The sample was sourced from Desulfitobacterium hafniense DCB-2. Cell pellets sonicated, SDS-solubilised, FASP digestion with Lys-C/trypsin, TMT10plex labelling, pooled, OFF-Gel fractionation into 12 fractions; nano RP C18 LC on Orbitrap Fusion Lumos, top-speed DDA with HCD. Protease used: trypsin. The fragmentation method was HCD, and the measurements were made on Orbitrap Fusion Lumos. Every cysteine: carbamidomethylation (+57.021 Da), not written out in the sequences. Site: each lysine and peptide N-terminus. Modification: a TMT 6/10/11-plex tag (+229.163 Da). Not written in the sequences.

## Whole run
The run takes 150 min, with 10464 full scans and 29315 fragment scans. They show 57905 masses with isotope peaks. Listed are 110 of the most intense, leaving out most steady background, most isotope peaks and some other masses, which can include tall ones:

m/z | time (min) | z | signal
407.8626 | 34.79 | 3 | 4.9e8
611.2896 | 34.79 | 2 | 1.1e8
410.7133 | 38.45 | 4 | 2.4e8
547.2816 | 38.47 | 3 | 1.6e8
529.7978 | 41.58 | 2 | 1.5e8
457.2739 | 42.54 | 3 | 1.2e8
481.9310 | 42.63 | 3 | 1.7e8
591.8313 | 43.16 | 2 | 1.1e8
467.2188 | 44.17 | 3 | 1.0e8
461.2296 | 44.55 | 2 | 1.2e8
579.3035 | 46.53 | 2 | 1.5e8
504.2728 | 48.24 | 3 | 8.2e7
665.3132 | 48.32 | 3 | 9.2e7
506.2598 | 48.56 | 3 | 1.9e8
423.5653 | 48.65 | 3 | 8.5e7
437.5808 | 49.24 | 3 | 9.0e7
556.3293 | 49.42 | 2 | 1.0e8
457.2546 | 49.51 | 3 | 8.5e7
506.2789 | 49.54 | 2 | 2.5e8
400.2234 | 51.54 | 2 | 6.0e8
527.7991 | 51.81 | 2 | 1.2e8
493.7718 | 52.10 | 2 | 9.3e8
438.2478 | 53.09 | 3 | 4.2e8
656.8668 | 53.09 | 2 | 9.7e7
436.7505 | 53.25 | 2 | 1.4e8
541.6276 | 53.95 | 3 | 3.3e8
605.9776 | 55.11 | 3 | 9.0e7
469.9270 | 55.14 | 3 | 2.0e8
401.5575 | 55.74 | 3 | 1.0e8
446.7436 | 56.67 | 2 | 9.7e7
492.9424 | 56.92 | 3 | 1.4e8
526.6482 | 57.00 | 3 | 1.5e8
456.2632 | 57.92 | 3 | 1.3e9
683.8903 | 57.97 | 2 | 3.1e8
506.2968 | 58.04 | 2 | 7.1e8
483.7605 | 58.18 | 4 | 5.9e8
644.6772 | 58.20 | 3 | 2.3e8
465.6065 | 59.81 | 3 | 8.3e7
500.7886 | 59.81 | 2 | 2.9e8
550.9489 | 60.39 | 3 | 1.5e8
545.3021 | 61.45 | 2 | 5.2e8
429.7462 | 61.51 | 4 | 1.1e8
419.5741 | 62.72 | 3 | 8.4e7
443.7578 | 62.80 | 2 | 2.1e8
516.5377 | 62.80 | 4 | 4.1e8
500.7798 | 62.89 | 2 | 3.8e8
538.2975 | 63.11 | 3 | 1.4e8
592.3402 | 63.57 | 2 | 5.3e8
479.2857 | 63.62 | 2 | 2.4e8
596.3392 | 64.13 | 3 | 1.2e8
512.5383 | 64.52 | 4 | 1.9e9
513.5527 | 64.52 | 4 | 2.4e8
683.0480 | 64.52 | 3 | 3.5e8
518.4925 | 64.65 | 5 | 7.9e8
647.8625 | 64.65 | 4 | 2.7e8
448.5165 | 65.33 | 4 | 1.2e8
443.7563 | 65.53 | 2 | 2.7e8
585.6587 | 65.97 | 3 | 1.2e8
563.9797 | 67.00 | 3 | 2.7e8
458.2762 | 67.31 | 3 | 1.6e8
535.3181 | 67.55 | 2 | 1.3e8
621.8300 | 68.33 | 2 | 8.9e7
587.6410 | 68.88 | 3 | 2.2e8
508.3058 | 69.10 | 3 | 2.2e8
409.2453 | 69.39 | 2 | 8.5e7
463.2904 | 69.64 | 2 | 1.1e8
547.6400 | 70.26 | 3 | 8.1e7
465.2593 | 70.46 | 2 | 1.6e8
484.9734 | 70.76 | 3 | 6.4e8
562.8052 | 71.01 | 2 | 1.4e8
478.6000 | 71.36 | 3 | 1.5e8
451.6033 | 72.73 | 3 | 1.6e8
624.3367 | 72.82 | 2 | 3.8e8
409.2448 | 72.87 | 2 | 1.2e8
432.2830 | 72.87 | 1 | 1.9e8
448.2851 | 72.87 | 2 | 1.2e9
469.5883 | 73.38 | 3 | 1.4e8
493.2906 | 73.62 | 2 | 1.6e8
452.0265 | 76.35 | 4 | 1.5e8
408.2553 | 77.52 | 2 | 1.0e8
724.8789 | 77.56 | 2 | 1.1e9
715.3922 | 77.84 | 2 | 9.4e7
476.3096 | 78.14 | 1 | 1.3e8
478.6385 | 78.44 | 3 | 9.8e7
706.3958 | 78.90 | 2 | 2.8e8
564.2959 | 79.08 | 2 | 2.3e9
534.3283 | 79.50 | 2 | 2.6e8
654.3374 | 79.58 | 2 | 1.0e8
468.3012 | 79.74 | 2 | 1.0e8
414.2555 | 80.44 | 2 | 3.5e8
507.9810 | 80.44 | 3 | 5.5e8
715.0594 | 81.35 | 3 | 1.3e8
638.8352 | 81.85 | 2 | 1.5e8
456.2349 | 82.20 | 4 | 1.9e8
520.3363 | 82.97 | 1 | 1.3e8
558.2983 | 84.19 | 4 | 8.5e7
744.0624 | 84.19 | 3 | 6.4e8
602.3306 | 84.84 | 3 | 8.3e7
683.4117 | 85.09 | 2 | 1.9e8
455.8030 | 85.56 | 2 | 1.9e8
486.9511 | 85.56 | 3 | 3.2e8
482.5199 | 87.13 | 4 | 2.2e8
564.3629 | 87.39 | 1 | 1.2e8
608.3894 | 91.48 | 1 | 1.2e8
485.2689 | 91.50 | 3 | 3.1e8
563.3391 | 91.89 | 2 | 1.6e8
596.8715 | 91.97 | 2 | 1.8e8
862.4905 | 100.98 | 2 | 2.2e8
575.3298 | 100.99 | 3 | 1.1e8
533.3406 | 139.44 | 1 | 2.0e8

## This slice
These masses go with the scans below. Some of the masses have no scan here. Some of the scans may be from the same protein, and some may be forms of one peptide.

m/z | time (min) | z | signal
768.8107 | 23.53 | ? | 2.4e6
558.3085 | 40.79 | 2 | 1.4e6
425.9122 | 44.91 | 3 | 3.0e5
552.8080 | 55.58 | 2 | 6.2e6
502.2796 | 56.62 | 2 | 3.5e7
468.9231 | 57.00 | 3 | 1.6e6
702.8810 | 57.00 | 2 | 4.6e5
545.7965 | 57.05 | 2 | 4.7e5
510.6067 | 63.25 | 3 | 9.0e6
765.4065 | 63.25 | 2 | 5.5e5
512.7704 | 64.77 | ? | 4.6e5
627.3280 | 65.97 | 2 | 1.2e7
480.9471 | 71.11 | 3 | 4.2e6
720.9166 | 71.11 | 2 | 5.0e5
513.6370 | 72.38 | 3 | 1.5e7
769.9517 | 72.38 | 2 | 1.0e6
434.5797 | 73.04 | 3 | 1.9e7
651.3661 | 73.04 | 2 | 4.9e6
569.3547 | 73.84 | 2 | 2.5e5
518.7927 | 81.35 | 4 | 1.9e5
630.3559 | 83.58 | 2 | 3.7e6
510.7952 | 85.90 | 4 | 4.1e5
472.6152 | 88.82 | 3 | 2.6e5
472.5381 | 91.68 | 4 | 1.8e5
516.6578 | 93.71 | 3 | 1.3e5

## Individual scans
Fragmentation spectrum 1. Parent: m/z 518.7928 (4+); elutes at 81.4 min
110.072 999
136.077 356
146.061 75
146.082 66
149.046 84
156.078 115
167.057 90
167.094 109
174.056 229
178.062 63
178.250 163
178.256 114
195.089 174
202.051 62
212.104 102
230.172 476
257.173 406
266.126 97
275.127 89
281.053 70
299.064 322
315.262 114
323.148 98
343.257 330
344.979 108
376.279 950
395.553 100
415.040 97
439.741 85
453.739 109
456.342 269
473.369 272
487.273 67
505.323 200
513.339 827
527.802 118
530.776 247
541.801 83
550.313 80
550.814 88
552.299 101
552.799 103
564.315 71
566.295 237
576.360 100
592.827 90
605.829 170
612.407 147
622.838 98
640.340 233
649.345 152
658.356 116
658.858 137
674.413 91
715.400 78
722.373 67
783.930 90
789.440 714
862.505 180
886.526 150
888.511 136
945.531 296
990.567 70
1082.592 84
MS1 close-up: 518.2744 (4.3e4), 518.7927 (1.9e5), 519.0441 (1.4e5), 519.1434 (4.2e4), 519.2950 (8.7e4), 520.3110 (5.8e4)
ID: IIW[Dioxidation]DVGHQSYVHK
Posterior probability: 90%
Not ruled out: none in contention
From: 1-deoxy-D-xylulose-5-phosphate synthase (dxs, B8FQ45)
Peak identities:
imm. H	110.072
imm. Y	136.077
int. GH-CO	167.094
int. GH	195.089
intact tag	230.172
y2 2+	257.173
int. HQ	266.126
a1	315.262
int. GHQ	323.148
b1	343.257
y1	376.279
y8 3+	395.553
b2	456.342
y6-NH3 2+	487.273
y2	513.339
b7 2+	541.801
y7 2+	564.315
b12 3+	566.295
y8 2+	592.827
b8 2+	605.829
y3	612.407
b9-H2O 2+	640.340
b9 2+	649.345
b3	674.413
b4	789.440
y5	862.505
b5	888.511
b6	945.531
y6	990.567
b7	1082.592

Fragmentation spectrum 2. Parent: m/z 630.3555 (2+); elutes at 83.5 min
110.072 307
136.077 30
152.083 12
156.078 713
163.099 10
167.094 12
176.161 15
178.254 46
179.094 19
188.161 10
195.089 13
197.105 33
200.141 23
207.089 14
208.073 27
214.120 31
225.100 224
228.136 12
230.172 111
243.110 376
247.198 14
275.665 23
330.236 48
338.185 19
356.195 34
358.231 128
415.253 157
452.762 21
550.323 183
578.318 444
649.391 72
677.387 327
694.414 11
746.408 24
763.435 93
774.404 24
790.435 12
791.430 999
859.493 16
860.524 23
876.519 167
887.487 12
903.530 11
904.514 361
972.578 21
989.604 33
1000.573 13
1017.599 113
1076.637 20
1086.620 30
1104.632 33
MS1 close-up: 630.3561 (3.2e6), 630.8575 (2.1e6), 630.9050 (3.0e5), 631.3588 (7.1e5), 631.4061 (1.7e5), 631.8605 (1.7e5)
ID: QGYVNLLSH
Posterior probability: 99%
Not ruled out: none in contention
From: 23S rRNA (guanine(745)-N(1))-methyltransferase N-terminal domain-containing protein (Dhaf_0279, B8G0S8)
Peak identities:
imm. H	110.072
imm. Y	136.077
y1	156.078
int. NL-CO	200.141
int. VN	214.120
y2-H2O	225.100
int. NL	228.136
intact tag	230.172
y2	243.110
a1	330.236
y3-H2O	338.185
y3	356.195
b1	358.231
b2	415.253
a3	550.323
b3	578.318
a4	649.391
b4	677.387
a5	763.435
b5-NH3	774.404
b5	791.430
a6	876.519
b6-NH3	887.487
b6	904.514
a7	989.604
b7-NH3	1000.573
b7	1017.599
a8	1076.637
b8-H2O	1086.620
b8	1104.632

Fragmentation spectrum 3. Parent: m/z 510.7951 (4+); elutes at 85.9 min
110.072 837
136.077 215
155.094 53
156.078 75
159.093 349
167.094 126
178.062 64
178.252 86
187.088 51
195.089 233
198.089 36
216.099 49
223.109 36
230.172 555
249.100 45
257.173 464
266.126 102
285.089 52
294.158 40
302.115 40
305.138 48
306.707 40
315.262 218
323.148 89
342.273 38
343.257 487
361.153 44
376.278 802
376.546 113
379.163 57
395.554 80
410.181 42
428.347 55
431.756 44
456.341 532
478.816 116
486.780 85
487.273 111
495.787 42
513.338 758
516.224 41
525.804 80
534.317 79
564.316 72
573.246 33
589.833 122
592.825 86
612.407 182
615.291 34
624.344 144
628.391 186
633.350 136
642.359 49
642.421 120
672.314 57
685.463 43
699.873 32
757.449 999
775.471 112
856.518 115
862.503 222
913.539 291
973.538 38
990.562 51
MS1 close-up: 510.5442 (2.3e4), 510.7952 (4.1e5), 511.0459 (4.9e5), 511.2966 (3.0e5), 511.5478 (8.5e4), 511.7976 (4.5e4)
Compared with scan 1, this peptide measures about 31.99 Da lighter. The peaks in common include that scan's y2, y2 2+, y3, y5, y6, y7 2+, y8 2+ and y8 3+. Moved by the same mass, divided by the ion's charge: that scan's b3 to 642.421, b4 to 757.449, b5 to 856.518, b6 to 913.539, b7 2+ to 525.804.
ID: IIWDVGHQSYVHK
Posterior probability: 99%
Not ruled out: none in contention
From: 1-deoxy-D-xylulose-5-phosphate synthase (dxs, B8FQ45)
Peak identities:
imm. H	110.072
imm. Y	136.077
imm. W	159.093
int. GH-CO	167.094
int. GH	195.089
int. QS-H2O	198.089
int. QS	216.099
intact tag	230.172
y2 2+	257.173
int. HQ	266.126
int. VGH	294.158
int. WD	302.115
y3 2+	306.707
a1	315.262
int. GHQ	323.148
b1	343.257
int. QSY-H2O	361.153
y1	376.278
y7 3+	376.546
int. QSY	379.163
y8 3+	395.554
int. GHQS	410.181
a2	428.347
y5 2+	431.756
b2	456.341
y6-H2O 2+	486.780
y6-NH3 2+	487.273
y6 2+	495.787
y2	513.338
int. HQSY	516.224
b7 2+	525.804
y7 2+	564.316
b8 2+	589.833
y8 2+	592.825
y3	612.407
b9-H2O 2+	624.344
b9 2+	633.350
y9 2+	642.359
b3	642.421
y10 2+	699.873
b4	757.449
y4	775.471
b5	856.518
y5	862.503
b6	913.539
y6-NH3	973.538
y6	990.562

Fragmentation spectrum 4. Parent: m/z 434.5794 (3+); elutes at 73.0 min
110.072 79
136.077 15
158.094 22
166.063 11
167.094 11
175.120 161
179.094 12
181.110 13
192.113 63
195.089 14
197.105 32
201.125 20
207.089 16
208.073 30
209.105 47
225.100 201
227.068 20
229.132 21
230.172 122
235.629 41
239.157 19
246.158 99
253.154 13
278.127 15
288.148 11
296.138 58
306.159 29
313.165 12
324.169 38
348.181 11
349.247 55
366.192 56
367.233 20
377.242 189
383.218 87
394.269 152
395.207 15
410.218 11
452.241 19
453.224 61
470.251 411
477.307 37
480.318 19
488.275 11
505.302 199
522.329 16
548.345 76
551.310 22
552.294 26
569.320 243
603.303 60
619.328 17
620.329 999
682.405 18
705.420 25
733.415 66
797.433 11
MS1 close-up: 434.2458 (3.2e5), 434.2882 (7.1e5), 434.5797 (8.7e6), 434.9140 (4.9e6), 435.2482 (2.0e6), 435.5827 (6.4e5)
ID: FQDIVSHAR
Posterior probability: 99%
Not ruled out: none in contention
From: RNA methyltransferase, TrmH family, group 3 (Dhaf_0401, B8G1U5)
Peak identities:
imm. H	110.072
y1-NH3	158.094
y1	175.120
int. HA-CO	181.110
y3 2+	192.113
int. SH-CO	197.105
int. SH-H2O	207.089
int. HA	209.105
int. SH	225.100
y2-NH3	229.132
intact tag	230.172
y4 2+	235.629
y2	246.158
int. SHA-H2O	278.127
int. SHA	296.138
int. VSH-H2O	306.159
int. VSH	324.169
a1	349.247
y3-NH3	366.192
b1	377.242
y3	383.218
int. VSHA	395.207
y4-H2O	452.241
y4-NH3	453.224
y4	470.251
a2	477.307
b2-NH3	488.275
b2	505.302
y5-H2O	551.310
y5-NH3	552.294
y5	569.320
b3-NH3	603.303
b3	620.329
y6	682.405
a4	705.420
b4	733.415
y7	797.433

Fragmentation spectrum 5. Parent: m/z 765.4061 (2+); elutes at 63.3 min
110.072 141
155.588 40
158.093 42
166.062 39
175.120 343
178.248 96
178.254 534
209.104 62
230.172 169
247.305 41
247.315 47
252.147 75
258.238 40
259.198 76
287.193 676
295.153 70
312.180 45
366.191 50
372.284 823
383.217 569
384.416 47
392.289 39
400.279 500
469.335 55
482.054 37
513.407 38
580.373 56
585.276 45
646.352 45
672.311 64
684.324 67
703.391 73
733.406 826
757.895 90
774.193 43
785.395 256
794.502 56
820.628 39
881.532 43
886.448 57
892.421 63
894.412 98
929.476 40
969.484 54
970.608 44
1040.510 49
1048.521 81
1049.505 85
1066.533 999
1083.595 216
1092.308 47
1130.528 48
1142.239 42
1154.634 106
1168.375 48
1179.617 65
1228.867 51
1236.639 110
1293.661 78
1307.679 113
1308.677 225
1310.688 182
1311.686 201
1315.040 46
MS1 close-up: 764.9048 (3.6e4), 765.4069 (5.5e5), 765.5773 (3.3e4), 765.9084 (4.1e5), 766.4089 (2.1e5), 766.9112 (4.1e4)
ID: GIPM[Oxidation]TLSSDAHR
Posterior probability: 99%
Not ruled out: none in contention
From: Histidinol-phosphatase (Dhaf_4086, B8FT79)
Peak identities:
imm. H	110.072
y1-NH3	158.093
y1	175.120
int. AH	209.104
intact tag	230.172
a1	259.198
b1	287.193
y2-NH3	295.153
y2	312.180
y3-NH3	366.191
a2	372.284
y3	383.217
b2	400.279
a3	469.335
b4-CH4SO	580.373
y5	585.276
y6	672.311
p-CH4SO 2+	733.406
y7	785.395
b6-CH4SO	794.502
b7-CH4SO	881.532
y8	886.448
y9-CH4SO	969.484
y10-CH4SO	1066.533
b9-CH4SO	1083.595
y10	1130.528
b10-CH4SO	1154.634
y11-CH4SO	1179.617

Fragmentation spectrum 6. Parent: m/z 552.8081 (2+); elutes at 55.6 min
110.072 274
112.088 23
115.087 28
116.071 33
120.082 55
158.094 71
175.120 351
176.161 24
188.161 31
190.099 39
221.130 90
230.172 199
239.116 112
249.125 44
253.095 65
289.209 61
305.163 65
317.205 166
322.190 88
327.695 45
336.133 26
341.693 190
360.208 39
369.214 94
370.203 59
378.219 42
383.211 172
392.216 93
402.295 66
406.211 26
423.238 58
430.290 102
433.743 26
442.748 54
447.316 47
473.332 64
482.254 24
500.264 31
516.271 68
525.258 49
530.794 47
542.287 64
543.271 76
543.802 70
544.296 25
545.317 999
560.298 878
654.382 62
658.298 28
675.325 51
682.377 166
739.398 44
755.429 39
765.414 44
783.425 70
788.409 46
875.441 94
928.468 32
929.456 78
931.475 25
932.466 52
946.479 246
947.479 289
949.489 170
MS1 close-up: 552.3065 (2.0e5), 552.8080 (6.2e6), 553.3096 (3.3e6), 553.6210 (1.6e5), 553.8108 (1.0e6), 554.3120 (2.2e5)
ID: SIDHTFR
Posterior probability: 99%
Not ruled out: none in contention
From: Alkaline shock response membrane anchor protein AmaP (Dhaf_3505, B8FQ62)
Peak identities:
imm. H	110.072
imm. R-NH3	112.088
imm. F	120.082
y1-NH3	158.094
y1	175.120
int. TF-CO	221.130
intact tag	230.172
int. HT	239.116
int. TF	249.125
int. DH	253.095
a1	289.209
y2-NH3	305.163
b1	317.205
y2	322.190
b4 2+	341.693
b5-H2O 2+	383.211
b5 2+	392.216
a2	402.295
y3-NH3	406.211
y3	423.238
b2	430.290
y4-H2O	542.287
y4-NH3	543.271
p-H2O 2+	543.802
p-NH3 2+	544.296
b3	545.317
y4	560.298
a4	654.382
y5-NH3	658.298
y5	675.325
b4	682.377
a5	755.429
b5-H2O	765.414
b5	783.425
y6	788.409

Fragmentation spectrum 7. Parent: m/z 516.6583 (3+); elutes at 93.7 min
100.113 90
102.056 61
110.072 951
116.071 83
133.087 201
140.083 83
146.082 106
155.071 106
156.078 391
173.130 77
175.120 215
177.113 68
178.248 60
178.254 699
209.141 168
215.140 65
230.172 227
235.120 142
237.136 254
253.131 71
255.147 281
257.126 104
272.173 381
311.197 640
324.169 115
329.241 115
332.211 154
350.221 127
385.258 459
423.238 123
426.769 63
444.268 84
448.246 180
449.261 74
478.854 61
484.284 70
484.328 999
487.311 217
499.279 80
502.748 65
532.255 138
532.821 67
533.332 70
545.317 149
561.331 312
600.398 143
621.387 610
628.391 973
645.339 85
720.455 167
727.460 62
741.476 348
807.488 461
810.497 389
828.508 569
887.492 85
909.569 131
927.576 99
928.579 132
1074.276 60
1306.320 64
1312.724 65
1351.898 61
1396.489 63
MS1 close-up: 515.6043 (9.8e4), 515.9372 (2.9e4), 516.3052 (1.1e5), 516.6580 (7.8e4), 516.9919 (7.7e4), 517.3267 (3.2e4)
ID: VGELISVHVIPR
Posterior probability: 99%
Not ruled out: none in contention
From: Microcompartments protein (Dhaf_4890, B8G0E8)
Peak identities:
imm. E	102.056
imm. H	110.072
y1	175.120
int. VH-CO	209.141
intact tag	230.172
int. VH	237.136
y2-NH3	255.147
y2	272.173
y5 2+	311.197
int. SVH	324.169
b1	329.241
int. HVI	350.221
y3	385.258
int. SVHV	423.238
y4	484.328
a3	487.311
b8 2+	532.821
a4	600.398
y5	621.387
b4	628.391
y6	720.455
b5	741.476
y7	807.488
b6-H2O	810.497
b6	828.508
b7-H2O	909.569
b7	927.576

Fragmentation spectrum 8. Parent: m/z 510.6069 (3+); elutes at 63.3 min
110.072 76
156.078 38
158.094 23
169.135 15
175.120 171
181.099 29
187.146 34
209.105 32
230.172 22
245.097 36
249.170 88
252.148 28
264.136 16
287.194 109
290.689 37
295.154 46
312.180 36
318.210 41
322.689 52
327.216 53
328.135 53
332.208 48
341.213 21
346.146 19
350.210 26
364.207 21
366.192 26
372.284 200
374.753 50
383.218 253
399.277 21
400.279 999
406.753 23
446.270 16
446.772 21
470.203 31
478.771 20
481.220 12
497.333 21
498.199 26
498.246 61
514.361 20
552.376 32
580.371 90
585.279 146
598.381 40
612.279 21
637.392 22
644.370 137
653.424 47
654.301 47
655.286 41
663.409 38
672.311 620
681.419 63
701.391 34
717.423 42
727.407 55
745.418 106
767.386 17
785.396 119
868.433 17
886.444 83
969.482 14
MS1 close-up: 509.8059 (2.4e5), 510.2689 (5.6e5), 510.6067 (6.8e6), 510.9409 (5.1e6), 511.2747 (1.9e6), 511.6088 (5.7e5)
Same neutral mass as scan 5, in a different charge state and at about the same time. The peaks in common include scan 5's b2, y1, y2, y3, y5, y6, y7 and y8.
ID: GIPM[Oxidation]TLSSDAHR
Posterior probability: 99%
Not ruled out: none in contention
From: Histidinol-phosphatase (Dhaf_4086, B8FT79)
Peak identities:
imm. H	110.072
y1-NH3	158.094
y1	175.120
int. AH	209.105
intact tag	230.172
int. PM[Oxidation]	245.097
b1	287.194
y2-NH3	295.154
y2	312.180
int. PM[Oxidation]T-H2O	328.135
int. PM[Oxidation]T	346.146
y3-NH3	366.192
a2	372.284
y3	383.218
b2	400.279
y4-NH3	481.220
b3	497.333
y4	498.246
b4-CH4SO	580.371
y5	585.279
b4	644.370
y6-H2O	654.301
y6-NH3	655.286
y6	672.311
b5-CH4SO	681.419
a5	717.423
b5-H2O	727.407
b5	745.418
y7-H2O	767.386
y7	785.396
y8-H2O	868.433
y8	886.444
y9-CH4SO	969.482

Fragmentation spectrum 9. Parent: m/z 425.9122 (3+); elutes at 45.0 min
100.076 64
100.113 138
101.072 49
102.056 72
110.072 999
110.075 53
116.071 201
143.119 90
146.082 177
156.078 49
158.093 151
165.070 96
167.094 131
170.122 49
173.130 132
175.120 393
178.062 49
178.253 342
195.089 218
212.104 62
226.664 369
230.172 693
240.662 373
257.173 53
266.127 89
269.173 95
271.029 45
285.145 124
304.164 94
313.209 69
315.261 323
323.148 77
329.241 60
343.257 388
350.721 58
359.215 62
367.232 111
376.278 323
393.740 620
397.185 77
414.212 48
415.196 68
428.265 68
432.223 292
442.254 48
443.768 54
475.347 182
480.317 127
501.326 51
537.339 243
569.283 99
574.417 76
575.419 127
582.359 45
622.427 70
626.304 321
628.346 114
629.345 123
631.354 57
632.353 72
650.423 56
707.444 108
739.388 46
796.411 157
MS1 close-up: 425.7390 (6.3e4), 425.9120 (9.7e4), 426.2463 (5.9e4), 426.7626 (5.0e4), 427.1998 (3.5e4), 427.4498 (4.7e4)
ID: IHGLGHQER
Posterior probability: 99%
Not ruled out: none in contention
From: Ppx/GppA phosphatase (Dhaf_2106, B8FS04)
Peak identities:
imm. Q	101.072
imm. E	102.056
imm. H	110.072
y1-NH3	158.093
int. HG-CO	167.094
y1	175.120
int. HG	195.089
intact tag	230.172
b2 2+	240.662
int. HQ	266.127
b3 2+	269.173
y4 2+	285.145
y2	304.164
a1	315.261
int. GHQ	323.148
b1	343.257
y3-H2O	414.212
y3-NH3	415.196
y3	432.223
b2	480.317
b3	537.339
y4	569.283
a4	622.427
y5	626.304
b4	650.423
b5	707.444
y6	739.388
y7	796.411

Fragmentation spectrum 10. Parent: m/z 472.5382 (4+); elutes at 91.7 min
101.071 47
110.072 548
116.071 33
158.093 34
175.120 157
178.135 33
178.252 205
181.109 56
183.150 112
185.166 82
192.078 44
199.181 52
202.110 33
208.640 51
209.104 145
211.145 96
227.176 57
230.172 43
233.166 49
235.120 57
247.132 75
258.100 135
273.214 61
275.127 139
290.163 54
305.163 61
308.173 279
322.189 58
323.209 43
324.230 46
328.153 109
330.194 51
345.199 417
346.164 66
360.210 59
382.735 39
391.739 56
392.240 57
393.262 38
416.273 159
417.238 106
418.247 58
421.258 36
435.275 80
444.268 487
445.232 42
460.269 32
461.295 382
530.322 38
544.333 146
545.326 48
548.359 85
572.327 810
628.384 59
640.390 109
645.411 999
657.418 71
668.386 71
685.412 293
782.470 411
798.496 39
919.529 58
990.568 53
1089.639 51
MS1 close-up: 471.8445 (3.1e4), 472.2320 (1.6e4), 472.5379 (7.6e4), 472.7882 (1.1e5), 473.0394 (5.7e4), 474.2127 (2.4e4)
ID: DVQLIVAHHPILFR
Posterior probability: 99%
Not ruled out: none in contention
From: GTP cyclohydrolase 1 type 2 homolog (Dhaf_4214, B8FTX9)
Peak identities:
imm. Q	101.071
imm. H	110.072
y1-NH3	158.093
y1	175.120
int. AH-CO	181.109
int. PI-CO	183.150
int. LI-CO	199.181
int. AH	209.104
int. PI	211.145
int. LI	227.176
intact tag	230.172
int. HP	235.120
int. HH-CO	247.132
int. HH	275.127
y2-NH3	305.163
int. VAH	308.173
y2	322.189
y5 2+	323.209
int. PIL	324.230
b1	345.199
int. AHH	346.164
y6 2+	391.739
a2	416.273
y3-NH3	418.247
int. IVAH	421.258
y3	435.275
b2	444.268
int. VAHH	445.232
y7 2+	460.269
a3	544.333
y9 2+	545.326
y4	548.359
b3	572.327
y5-NH3	628.384
y5	645.411
a4	657.418
b4-NH3	668.386
b4	685.412
y6	782.470
b5	798.496
y7	919.529
y8	990.568
y9	1089.639

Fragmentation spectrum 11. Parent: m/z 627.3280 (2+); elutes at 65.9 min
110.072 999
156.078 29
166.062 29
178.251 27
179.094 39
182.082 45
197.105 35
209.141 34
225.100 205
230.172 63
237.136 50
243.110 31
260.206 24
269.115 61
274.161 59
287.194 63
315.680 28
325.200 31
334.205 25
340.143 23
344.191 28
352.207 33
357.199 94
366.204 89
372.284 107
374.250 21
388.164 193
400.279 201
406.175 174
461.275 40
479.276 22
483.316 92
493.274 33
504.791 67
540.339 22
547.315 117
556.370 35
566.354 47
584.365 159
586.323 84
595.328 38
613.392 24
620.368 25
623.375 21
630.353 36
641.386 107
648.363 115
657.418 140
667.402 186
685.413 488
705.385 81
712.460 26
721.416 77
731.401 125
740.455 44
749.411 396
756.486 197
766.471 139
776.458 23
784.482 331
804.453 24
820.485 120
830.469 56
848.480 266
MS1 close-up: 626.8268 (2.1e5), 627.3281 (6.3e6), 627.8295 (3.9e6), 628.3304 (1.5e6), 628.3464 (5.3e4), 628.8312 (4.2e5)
ID: GLM[Oxidation]TTVHSY
Posterior probability: 99%
Not ruled out: none in contention
From: Glyceraldehyde-3-phosphate dehydrogenase (Dhaf_2781, B8FX86)
Peak identities:
imm. H	110.072
y1	182.082
int. HS-CO	197.105
int. VH-CO	209.141
int. HS	225.100
intact tag	230.172
int. VH	237.136
y2	269.115
b1	287.194
a2	372.284
y3-H2O	388.164
b2	400.279
y3	406.175
b3-CH4SO	483.316
b7 2+	493.274
b3	547.315
b4-CH4SO	584.365
p-CH4SO 2+	595.328
a4	620.368
b4-H2O	630.353
b4	648.363
b5-CH4SO	685.413
a5	721.416
b5-H2O	731.401
b5	749.411
b6-CH4SO	784.482
a6	820.485
b6-H2O	830.469
b6	848.480

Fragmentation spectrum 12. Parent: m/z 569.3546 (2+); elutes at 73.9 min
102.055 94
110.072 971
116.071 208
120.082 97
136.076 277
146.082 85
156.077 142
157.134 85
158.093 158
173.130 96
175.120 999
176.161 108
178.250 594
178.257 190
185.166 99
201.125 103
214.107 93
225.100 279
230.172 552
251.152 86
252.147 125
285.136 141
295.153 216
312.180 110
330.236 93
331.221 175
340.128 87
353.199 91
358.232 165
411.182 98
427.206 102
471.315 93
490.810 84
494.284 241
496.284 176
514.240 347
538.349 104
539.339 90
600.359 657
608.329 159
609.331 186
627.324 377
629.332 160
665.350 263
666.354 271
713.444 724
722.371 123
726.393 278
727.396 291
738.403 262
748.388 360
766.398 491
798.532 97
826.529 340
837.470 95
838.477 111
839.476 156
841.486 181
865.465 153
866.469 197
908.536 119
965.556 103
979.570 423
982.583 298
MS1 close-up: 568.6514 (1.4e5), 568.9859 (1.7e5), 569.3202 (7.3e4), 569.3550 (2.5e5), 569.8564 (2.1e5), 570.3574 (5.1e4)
ID: GALELIHR
Posterior probability: 99%
Not ruled out: none in contention
From: Radical SAM domain protein (Dhaf_2091, B8FRY9)
Peak identities:
imm. E	102.055
imm. H	110.072
y1-NH3	158.093
y1	175.120
intact tag	230.172
y2-NH3	295.153
y2	312.180
a2	330.236
b2	358.232
b3	471.315
y4	538.349
b4	600.359
b5	713.444
a6	798.532
b6	826.529

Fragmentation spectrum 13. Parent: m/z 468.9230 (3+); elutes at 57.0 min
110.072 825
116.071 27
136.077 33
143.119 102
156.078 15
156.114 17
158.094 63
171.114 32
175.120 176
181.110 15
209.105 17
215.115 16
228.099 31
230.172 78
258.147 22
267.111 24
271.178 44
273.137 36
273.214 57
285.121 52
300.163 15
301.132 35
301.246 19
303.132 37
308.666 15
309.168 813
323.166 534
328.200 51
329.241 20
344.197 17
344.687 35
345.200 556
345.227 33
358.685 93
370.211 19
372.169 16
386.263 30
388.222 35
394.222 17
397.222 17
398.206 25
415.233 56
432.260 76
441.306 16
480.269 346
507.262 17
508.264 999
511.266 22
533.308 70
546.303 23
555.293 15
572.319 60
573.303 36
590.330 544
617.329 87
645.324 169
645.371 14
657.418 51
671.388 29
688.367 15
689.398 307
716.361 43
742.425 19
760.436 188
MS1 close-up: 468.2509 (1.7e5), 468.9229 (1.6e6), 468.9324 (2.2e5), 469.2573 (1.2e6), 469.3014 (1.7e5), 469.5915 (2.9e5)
ID: DYHAVGTSGIR
Posterior probability: 99%
Not ruled out: none in contention
From: Ppx/GppA phosphatase (Dhaf_2106, B8FS04)
Peak identities:
imm. H	110.072
imm. Y	136.077
int. AV-CO	143.119
y1-NH3	158.094
int. AV	171.114
y1	175.120
int. HA-CO	181.110
int. HA	209.105
intact tag	230.172
int. VGT	258.147
y2-NH3	271.178
int. YH-CO	273.137
int. YH	301.132
int. GTSG	303.132
b3 2+	323.166
y3-NH3	328.200
b1	345.200
y3	345.227
b4 2+	358.685
int. YHA	372.169
y4-NH3	415.233
y4	432.260
a2	480.269
b2	508.264
y5	533.308
y6-H2O	572.319
y6-NH3	573.303
y6	590.330
a3	617.329
b3	645.324
y7-H2O	671.388
a4	688.367
y7	689.398
b4	716.361
y8-H2O	742.425
y8	760.436

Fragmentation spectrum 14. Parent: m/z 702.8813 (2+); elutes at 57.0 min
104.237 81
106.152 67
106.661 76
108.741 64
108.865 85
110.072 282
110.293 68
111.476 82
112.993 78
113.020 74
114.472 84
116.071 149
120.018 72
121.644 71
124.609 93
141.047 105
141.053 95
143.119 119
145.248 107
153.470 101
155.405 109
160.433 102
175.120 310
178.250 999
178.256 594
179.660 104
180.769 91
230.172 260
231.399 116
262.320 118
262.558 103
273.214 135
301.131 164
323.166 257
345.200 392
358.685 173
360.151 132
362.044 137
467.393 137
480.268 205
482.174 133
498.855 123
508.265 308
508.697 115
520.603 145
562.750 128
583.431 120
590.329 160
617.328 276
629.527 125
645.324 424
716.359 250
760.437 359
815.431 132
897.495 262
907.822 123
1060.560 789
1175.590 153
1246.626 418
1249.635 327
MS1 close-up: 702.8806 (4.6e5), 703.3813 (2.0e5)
The same neutral mass as scan 13, at another charge and at about the same time. The peaks in common include scan 13's b1, b2, b3, b4, y1, y6 and y8.
ID: DYHAVGTSGIR
Posterior probability: 99%
Not ruled out: none in contention
From: Ppx/GppA phosphatase (Dhaf_2106, B8FS04)
Peak identities:
imm. H	110.072
y1	175.120
intact tag	230.172
b1	345.200
a2	480.268
b2	508.265
y6	590.329
a3	617.328
b3	645.324
b4	716.359
y8	760.437
b5	815.431
y9	897.495
y10	1060.560

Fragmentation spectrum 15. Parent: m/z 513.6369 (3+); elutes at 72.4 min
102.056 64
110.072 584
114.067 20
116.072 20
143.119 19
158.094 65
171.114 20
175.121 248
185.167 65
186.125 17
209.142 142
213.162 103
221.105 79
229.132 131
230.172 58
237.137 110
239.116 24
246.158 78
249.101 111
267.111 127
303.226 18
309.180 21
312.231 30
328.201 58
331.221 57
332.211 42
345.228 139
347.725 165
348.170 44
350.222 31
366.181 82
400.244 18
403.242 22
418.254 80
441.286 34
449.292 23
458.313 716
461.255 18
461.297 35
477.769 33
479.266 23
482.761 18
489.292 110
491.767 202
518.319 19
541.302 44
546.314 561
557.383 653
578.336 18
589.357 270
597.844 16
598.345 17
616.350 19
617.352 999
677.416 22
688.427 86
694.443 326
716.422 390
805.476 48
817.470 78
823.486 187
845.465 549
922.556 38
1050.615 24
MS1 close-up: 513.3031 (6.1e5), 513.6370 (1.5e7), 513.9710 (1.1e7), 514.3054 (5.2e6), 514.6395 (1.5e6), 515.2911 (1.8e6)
ID: TSAGAVEHVLVAR
Posterior probability: 99%
Not ruled out: none in contention
From: RNA methyltransferase, TrmH family, group 3 (Dhaf_0401, B8G1U5)
Peak identities:
imm. E	102.056
imm. H	110.072
int. AV-CO	143.119
y1-NH3	158.094
int. AV	171.114
y1	175.121
int. VL-CO	185.167
int. HV-CO	209.142
int. VL	213.162
y2-NH3	229.132
intact tag	230.172
int. HV	237.137
int. EH-CO	239.116
y2	246.158
int. EH-H2O	249.101
int. EH	267.111
a1	303.226
int. VLV	312.231
y3-NH3	328.201
b1	331.221
y3	345.228
y6 2+	347.725
int. VEH-H2O	348.170
int. HVL	350.222
int. VEH	366.181
b2-H2O	400.244
y7-H2O 2+	403.242
b2	418.254
y4-NH3	441.286
int. HVLV	449.292
y4	458.313
a3	461.297
int. EHVL	479.266
b8-H2O 2+	482.761
b3	489.292
b8 2+	491.767
a4	518.319
b9 2+	541.302
b4	546.314
y5	557.383
a5	589.357
b10 2+	597.844
b10 2+ 13C	598.345
b5	617.352
y6-NH3	677.416
a6	688.427
y6	694.443
b6	716.422
y7-H2O	805.476
a7	817.470
y7	823.486
b7	845.465
y8	922.556
y10	1050.615

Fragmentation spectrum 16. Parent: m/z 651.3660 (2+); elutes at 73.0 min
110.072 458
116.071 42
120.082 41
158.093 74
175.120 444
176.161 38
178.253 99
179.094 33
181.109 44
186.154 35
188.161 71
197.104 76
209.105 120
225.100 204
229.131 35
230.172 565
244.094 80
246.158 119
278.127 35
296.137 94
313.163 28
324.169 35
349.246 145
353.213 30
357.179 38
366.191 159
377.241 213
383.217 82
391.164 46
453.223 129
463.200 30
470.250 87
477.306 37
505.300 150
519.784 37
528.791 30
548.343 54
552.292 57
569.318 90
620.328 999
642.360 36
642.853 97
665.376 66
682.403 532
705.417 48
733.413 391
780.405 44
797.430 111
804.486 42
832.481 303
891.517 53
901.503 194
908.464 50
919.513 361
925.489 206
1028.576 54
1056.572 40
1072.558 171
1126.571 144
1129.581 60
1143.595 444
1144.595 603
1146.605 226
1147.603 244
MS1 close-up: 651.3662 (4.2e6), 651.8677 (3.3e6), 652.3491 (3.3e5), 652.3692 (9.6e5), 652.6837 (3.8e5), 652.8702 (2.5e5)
Same neutral mass as scan 4, at another charge and at about the same time. Shared peaks include scan 4's b4, y1, y2, y3, y4, y5, y6 and y7.
ID: FQDIVSHAR
Posterior probability: 99%
Not ruled out: none in contention
From: RNA methyltransferase, TrmH family, group 3 (Dhaf_0401, B8G1U5)
Peak identities:
imm. H	110.072
imm. F	120.082
y1-NH3	158.093
y1	175.120
int. HA-CO	181.109
int. SH-CO	197.104
int. HA	209.105
int. SH	225.100
y2-NH3	229.131
intact tag	230.172
int. QD	244.094
y2	246.158
int. SHA-H2O	278.127
int. SHA	296.137
int. VSH	324.169
a1	349.246
int. QDI	357.179
y3-NH3	366.191
b1	377.241
y3	383.217
y4-NH3	453.223
y4	470.250
a2	477.306
b2	505.300
b7-H2O 2+	519.784
b7 2+	528.791
y5-NH3	552.292
y5	569.318
b3	620.328
p-H2O 2+	642.360
p-NH3 2+	642.853
y6-NH3	665.376
y6	682.403
a4	705.417
b4	733.413
y7-NH3	780.405
y7	797.430
a5	804.486
b5	832.481
a6	891.517
b6-H2O	901.503
y8-NH3	908.464
b6	919.513
y8	925.489
a7	1028.576
b7	1056.572

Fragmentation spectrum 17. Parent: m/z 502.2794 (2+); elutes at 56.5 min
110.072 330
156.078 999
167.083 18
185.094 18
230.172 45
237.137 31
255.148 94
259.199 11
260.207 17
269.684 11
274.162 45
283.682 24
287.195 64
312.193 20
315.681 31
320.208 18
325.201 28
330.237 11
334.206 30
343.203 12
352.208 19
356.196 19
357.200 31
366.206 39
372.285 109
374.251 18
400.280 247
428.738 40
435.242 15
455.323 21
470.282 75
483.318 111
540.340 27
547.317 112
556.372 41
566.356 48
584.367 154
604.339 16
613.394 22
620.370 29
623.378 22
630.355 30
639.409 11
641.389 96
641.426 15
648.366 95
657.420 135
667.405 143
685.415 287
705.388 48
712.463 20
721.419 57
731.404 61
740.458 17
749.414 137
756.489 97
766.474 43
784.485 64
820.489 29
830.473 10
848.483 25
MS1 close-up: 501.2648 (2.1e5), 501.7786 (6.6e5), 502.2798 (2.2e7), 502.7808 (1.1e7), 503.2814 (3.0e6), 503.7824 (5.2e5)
Relative to scan 11, this peptide measures about 250.10 Da lighter. Shared peaks include that scan's b1, b2, b3, b4, b5 and b6. Shifted by that mass: that scan's y3 to 156.078 (y1 here).
ID: GLM[Oxidation]TTVH
Posterior probability: 99%
Not ruled out: none in contention
From: Glyceraldehyde-3-phosphate dehydrogenase (Dhaf_2781, B8FX86)
Peak identities:
imm. H	110.072
y1	156.078
intact tag	230.172
y2-H2O	237.137
y2	255.148
a1	259.199
b1	287.195
y3	356.196
a2	372.285
b2	400.280
p-CH4SO 2+	470.282
b3-CH4SO	483.318
b3	547.317
b4-CH4SO	584.367
a4	620.370
b4-H2O	630.355
b4	648.366
b5-CH4SO	685.415
a5	721.419
b5-H2O	731.404
b5	749.414
b6-CH4SO	784.485
a6	820.489
b6-H2O	830.473
b6	848.483

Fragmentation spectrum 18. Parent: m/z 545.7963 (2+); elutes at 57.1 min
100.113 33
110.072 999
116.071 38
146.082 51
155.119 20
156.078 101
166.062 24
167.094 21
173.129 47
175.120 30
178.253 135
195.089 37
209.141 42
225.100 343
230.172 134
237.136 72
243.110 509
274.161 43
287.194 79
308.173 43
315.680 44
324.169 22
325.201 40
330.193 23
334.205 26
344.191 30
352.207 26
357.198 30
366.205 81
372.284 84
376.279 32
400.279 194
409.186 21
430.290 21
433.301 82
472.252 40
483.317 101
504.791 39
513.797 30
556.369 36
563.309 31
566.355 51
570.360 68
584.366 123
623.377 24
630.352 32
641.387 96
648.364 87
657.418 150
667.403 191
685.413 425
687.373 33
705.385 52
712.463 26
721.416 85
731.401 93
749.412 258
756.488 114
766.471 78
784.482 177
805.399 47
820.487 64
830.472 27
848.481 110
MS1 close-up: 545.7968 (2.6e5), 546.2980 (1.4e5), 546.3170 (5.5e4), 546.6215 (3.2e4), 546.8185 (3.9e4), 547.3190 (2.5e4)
Compared with scan 17, this peptide measures about 87.03 Da heavier. Shared peaks include that scan's b1, b2, b4, b5 and b6. Moved by the same mass: that scan's y1 to 243.110 (y2 here).
ID: GLM[Oxidation]TTVHS
Posterior probability: 99%
Not ruled out: none in contention
From: Glyceraldehyde-3-phosphate dehydrogenase (Dhaf_2781, B8FX86)
Peak identities:
imm. H	110.072
int. VH-CO	209.141
y2-H2O	225.100
intact tag	230.172
int. VH	237.136
y2	243.110
b1	287.194
y3-H2O	324.169
a2	372.284
b2	400.279
b3-CH4SO	483.317
p-CH4SO 2+	513.797
b4-CH4SO	584.366
b4-H2O	630.352
b4	648.364
b5-CH4SO	685.413
a5	721.416
b5-H2O	731.401
b5	749.412
b6-CH4SO	784.482
a6	820.487
b6-H2O	830.472
b6	848.481

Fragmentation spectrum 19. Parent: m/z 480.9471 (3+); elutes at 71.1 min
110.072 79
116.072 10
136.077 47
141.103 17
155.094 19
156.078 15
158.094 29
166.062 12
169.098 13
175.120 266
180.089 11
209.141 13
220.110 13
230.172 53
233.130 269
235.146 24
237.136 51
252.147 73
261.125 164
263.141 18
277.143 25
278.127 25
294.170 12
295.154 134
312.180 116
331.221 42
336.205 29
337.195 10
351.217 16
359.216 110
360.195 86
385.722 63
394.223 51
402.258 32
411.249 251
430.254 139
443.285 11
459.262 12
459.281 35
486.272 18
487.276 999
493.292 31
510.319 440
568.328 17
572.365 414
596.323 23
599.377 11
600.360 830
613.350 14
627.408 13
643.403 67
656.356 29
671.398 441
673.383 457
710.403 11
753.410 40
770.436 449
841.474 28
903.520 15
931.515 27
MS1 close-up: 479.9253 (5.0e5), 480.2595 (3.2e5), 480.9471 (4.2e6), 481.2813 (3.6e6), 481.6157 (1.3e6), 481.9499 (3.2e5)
ID: EAGLAPYVVHR
Posterior probability: 99%
Not ruled out: none in contention
From: Diguanylate cyclase and metal dependent phosphohydrolase (Dhaf_4565, B8FWR8)
Peak identities:
imm. H	110.072
imm. Y	136.077
int. AP-CO	141.103
y1-NH3	158.094
int. AP	169.098
y1	175.120
int. VH-CO	209.141
intact tag	230.172
int. PY-CO	233.130
int. YV-CO	235.146
int. VH	237.136
int. PY	261.125
int. YV	263.141
y2-H2O	294.170
y2-NH3	295.154
y2	312.180
a1	331.221
int. VVH	336.205
y5 2+	337.195
b1	359.216
int. PYV	360.195
y6 2+	385.722
y3-NH3	394.223
a2	402.258
y3	411.249
b2	430.254
int. PYVV	459.262
a3	459.281
b3	487.276
y4-NH3	493.292
y4	510.319
a4	572.365
int. PYVVH	596.323
b4	600.360
a5	643.403
y5-NH3	656.356
b5	671.398
y5	673.383
y6-NH3	753.410
y6	770.436
y7	841.474
a7	903.520
b7	931.515

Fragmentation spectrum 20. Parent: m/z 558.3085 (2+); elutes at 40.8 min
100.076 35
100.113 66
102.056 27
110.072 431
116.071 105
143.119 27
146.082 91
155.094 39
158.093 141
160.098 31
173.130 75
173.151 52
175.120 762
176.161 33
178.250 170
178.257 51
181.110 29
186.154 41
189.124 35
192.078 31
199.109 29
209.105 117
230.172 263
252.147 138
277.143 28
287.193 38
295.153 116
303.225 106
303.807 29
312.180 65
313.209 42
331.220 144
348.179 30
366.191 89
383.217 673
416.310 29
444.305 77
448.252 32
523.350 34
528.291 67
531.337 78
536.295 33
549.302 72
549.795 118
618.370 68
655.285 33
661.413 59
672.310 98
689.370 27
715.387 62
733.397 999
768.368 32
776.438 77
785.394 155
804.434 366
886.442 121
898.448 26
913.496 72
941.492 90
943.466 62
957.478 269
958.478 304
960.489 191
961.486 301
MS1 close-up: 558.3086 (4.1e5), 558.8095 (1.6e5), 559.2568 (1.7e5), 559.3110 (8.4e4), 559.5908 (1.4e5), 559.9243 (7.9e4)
Against scan 5, this peptide measures about 414.20 Da lighter. Recurring here: scan 5's y1, y2, y3, y6 and y7.
ID: TLSSDAHR
Posterior probability: 99%
Not ruled out: none in contention
From: Histidinol-phosphatase (Dhaf_4086, B8FT79)
Peak identities:
imm. H	110.072
y1-NH3	158.093
y1	175.120
int. AH-CO	181.110
int. AH	209.105
intact tag	230.172
y2-NH3	295.153
a1	303.225
y2	312.180
b1	331.220
y3-NH3	366.191
y3	383.217
a2	416.310
b2	444.305
b3	531.337
p-H2O 2+	549.302
p-NH3 2+	549.795
b4	618.370
y6-NH3	655.285
y6	672.310
b5-H2O	715.387
b5	733.397
y7-NH3	768.368
a6	776.438
y7	785.394
b6	804.434
a7	913.496
b7	941.492

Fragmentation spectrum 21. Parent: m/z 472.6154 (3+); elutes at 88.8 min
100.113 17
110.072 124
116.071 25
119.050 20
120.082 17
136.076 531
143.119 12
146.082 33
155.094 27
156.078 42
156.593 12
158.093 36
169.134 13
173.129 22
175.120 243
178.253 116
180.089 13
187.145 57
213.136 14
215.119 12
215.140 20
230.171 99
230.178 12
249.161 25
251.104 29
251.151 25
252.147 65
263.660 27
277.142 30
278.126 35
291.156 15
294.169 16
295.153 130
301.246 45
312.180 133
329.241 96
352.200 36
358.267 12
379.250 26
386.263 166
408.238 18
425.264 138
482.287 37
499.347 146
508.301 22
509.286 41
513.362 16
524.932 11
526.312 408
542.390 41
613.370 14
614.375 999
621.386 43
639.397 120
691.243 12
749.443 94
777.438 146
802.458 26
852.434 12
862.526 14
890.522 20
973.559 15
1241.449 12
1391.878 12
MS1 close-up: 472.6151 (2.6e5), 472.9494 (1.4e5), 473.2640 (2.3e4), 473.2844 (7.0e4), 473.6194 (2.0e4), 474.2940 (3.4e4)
ID: VGLDYLTLHR
Posterior probability: 99%
Not ruled out: none in contention
From: UvrABC system protein A (uvrA, B8FYX7)
Peak identities:
imm. H	110.072
imm. Y	136.076
y2 2+	156.593
y1-NH3	158.093
y1	175.120
int. LT-CO	187.145
y3 2+	213.136
int. LT	215.140
intact tag	230.171
int. LH	251.151
y4 2+	263.660
y2-H2O	294.169
y2-NH3	295.153
a1	301.246
y2	312.180
b1	329.241
int. TLH	352.200
a2	358.267
b2	386.263
y3-NH3	408.238
y3	425.264
b3	499.347
y4-H2O	508.301
y4-NH3	509.286
y4	526.312
b4	614.375
y5-H2O	621.386
y5	639.397
a5	749.443
b5	777.438
y6	802.458
a6	862.526
b6	890.522
b7-H2O	973.559

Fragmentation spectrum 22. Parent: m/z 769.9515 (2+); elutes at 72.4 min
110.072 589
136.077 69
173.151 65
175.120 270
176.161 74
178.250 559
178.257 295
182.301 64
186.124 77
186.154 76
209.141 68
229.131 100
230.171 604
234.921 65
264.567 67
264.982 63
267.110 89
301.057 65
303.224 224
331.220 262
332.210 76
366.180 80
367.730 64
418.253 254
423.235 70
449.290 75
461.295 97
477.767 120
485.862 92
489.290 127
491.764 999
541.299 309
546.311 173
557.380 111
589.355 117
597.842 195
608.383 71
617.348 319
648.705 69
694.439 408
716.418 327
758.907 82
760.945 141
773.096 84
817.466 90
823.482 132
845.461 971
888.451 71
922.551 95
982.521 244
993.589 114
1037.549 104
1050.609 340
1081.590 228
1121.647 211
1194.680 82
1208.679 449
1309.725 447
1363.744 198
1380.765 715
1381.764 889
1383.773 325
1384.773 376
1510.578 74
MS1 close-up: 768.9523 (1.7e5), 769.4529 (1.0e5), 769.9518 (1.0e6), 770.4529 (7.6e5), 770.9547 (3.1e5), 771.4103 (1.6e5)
Same neutral mass as scan 15, at another charge and at about the same time. The peaks in common include that scan's b9 2+, b10 2+, y1, y5, y6, y7, y8 and y10.
ID: TSAGAVEHVLVAR
Posterior probability: 99%
Not ruled out: none in contention
From: RNA methyltransferase, TrmH family, group 3 (Dhaf_0401, B8G1U5)
Peak identities:
imm. H	110.072
y1	175.120
y2-NH3	229.131
intact tag	230.171
int. EH	267.110
a1	303.224
b1	331.220
int. VEH	366.180
b2	418.253
int. HVLV	449.290
a3	461.295
b3	489.290
b8 2+	491.764
b9 2+	541.299
b4	546.311
y5	557.380
a5	589.355
b10 2+	597.842
b5	617.348
y6	694.439
b6	716.418
p-H2O 2+	760.945
a7	817.466
y7	823.482
b7	845.461
y8	922.551
b8	982.521
y9	993.589
y10	1050.609
b9	1081.590
y11	1121.647
b10	1194.680
y12	1208.679

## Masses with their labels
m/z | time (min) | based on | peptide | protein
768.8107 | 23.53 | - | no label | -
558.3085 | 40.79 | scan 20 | TLSSDAHR | Histidinol-phosphatase (B8FT79)
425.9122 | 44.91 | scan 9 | IHGLGHQER | Ppx/GppA phosphatase (B8FS04)
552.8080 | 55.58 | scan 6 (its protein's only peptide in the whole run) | SIDHTFR | Alkaline shock response membrane anchor protein AmaP (B8FQ62) (rests on one peptide)
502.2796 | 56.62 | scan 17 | GLM[Oxidation]TTVH | Glyceraldehyde-3-phosphate dehydrogenase (B8FX86)
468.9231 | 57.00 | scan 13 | DYHAVGTSGIR | Ppx/GppA phosphatase (B8FS04)
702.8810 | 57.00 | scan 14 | DYHAVGTSGIR | Ppx/GppA phosphatase (B8FS04)
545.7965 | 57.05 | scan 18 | GLM[Oxidation]TTVHS | Glyceraldehyde-3-phosphate dehydrogenase (B8FX86)
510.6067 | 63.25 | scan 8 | GIPM[Oxidation]TLSSDAHR | Histidinol-phosphatase (B8FT79)
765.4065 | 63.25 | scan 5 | GIPM[Oxidation]TLSSDAHR | Histidinol-phosphatase (B8FT79)
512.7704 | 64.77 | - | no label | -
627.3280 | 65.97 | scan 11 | GLM[Oxidation]TTVHSY | Glyceraldehyde-3-phosphate dehydrogenase (B8FX86)
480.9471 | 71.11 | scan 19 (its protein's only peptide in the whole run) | EAGLAPYVVHR | Diguanylate cyclase and metal dependent phosphohydrolase (B8FWR8) (rests on one peptide)
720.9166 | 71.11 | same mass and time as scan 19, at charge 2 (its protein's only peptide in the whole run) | EAGLAPYVVHR | Diguanylate cyclase and metal dependent phosphohydrolase (B8FWR8) (rests on one peptide)
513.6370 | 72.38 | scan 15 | TSAGAVEHVLVAR | RNA methyltransferase, TrmH family, group 3 (B8G1U5)
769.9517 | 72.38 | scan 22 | TSAGAVEHVLVAR | RNA methyltransferase, TrmH family, group 3 (B8G1U5)
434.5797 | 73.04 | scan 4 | FQDIVSHAR | RNA methyltransferase, TrmH family, group 3 (B8G1U5)
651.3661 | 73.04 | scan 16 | FQDIVSHAR | RNA methyltransferase, TrmH family, group 3 (B8G1U5)
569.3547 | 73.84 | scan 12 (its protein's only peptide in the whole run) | GALELIHR | Radical SAM domain protein (B8FRY9) (rests on one peptide)
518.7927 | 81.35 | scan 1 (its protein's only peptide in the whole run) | IIW[Dioxidation]DVGHQSYVHK | dxs (rests on one peptide)
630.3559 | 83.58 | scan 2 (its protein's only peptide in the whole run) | QGYVNLLSH | 23S rRNA (guanine(745)-N(1))-methyltransferase N-terminal domain-containing protein (B8G0S8) (rests on one peptide)
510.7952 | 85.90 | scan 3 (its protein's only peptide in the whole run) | IIWDVGHQSYVHK | dxs (rests on one peptide)
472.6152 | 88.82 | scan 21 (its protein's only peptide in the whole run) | VGLDYLTLHR | uvrA (rests on one peptide)
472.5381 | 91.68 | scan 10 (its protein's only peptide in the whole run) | DVQLIVAHHPILFR | GTP cyclohydrolase 1 type 2 homolog (B8FTX9) (rests on one peptide)
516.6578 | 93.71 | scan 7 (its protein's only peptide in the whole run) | VGELISVHVIPR | Microcompartments protein (B8G0E8) (rests on one peptide)

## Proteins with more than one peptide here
- Scans 4, 15, 16 and 22: 2 peptides of RNA methyltransferase, TrmH family, group 3 (Dhaf_0401, B8G1U5). These scans cover residues 36-44 and 142-154 of its 246 residues.
- Scans 5, 8 and 20: 2 peptides of Histidinol-phosphatase (Dhaf_4086, B8FT79). These scans cover residues 205-216 of its 252 residues.
- Scans 9, 13 and 14: 2 peptides of Ppx/GppA phosphatase (Dhaf_2106, B8FS04). These scans cover residues 79-89 and 353-361 of its 510 residues.
- Scans 11, 17 and 18: 3 peptides of Glyceraldehyde-3-phosphate dehydrogenase (Dhaf_2781, B8FX86). These scans cover residues 173-181 of its 334 residues.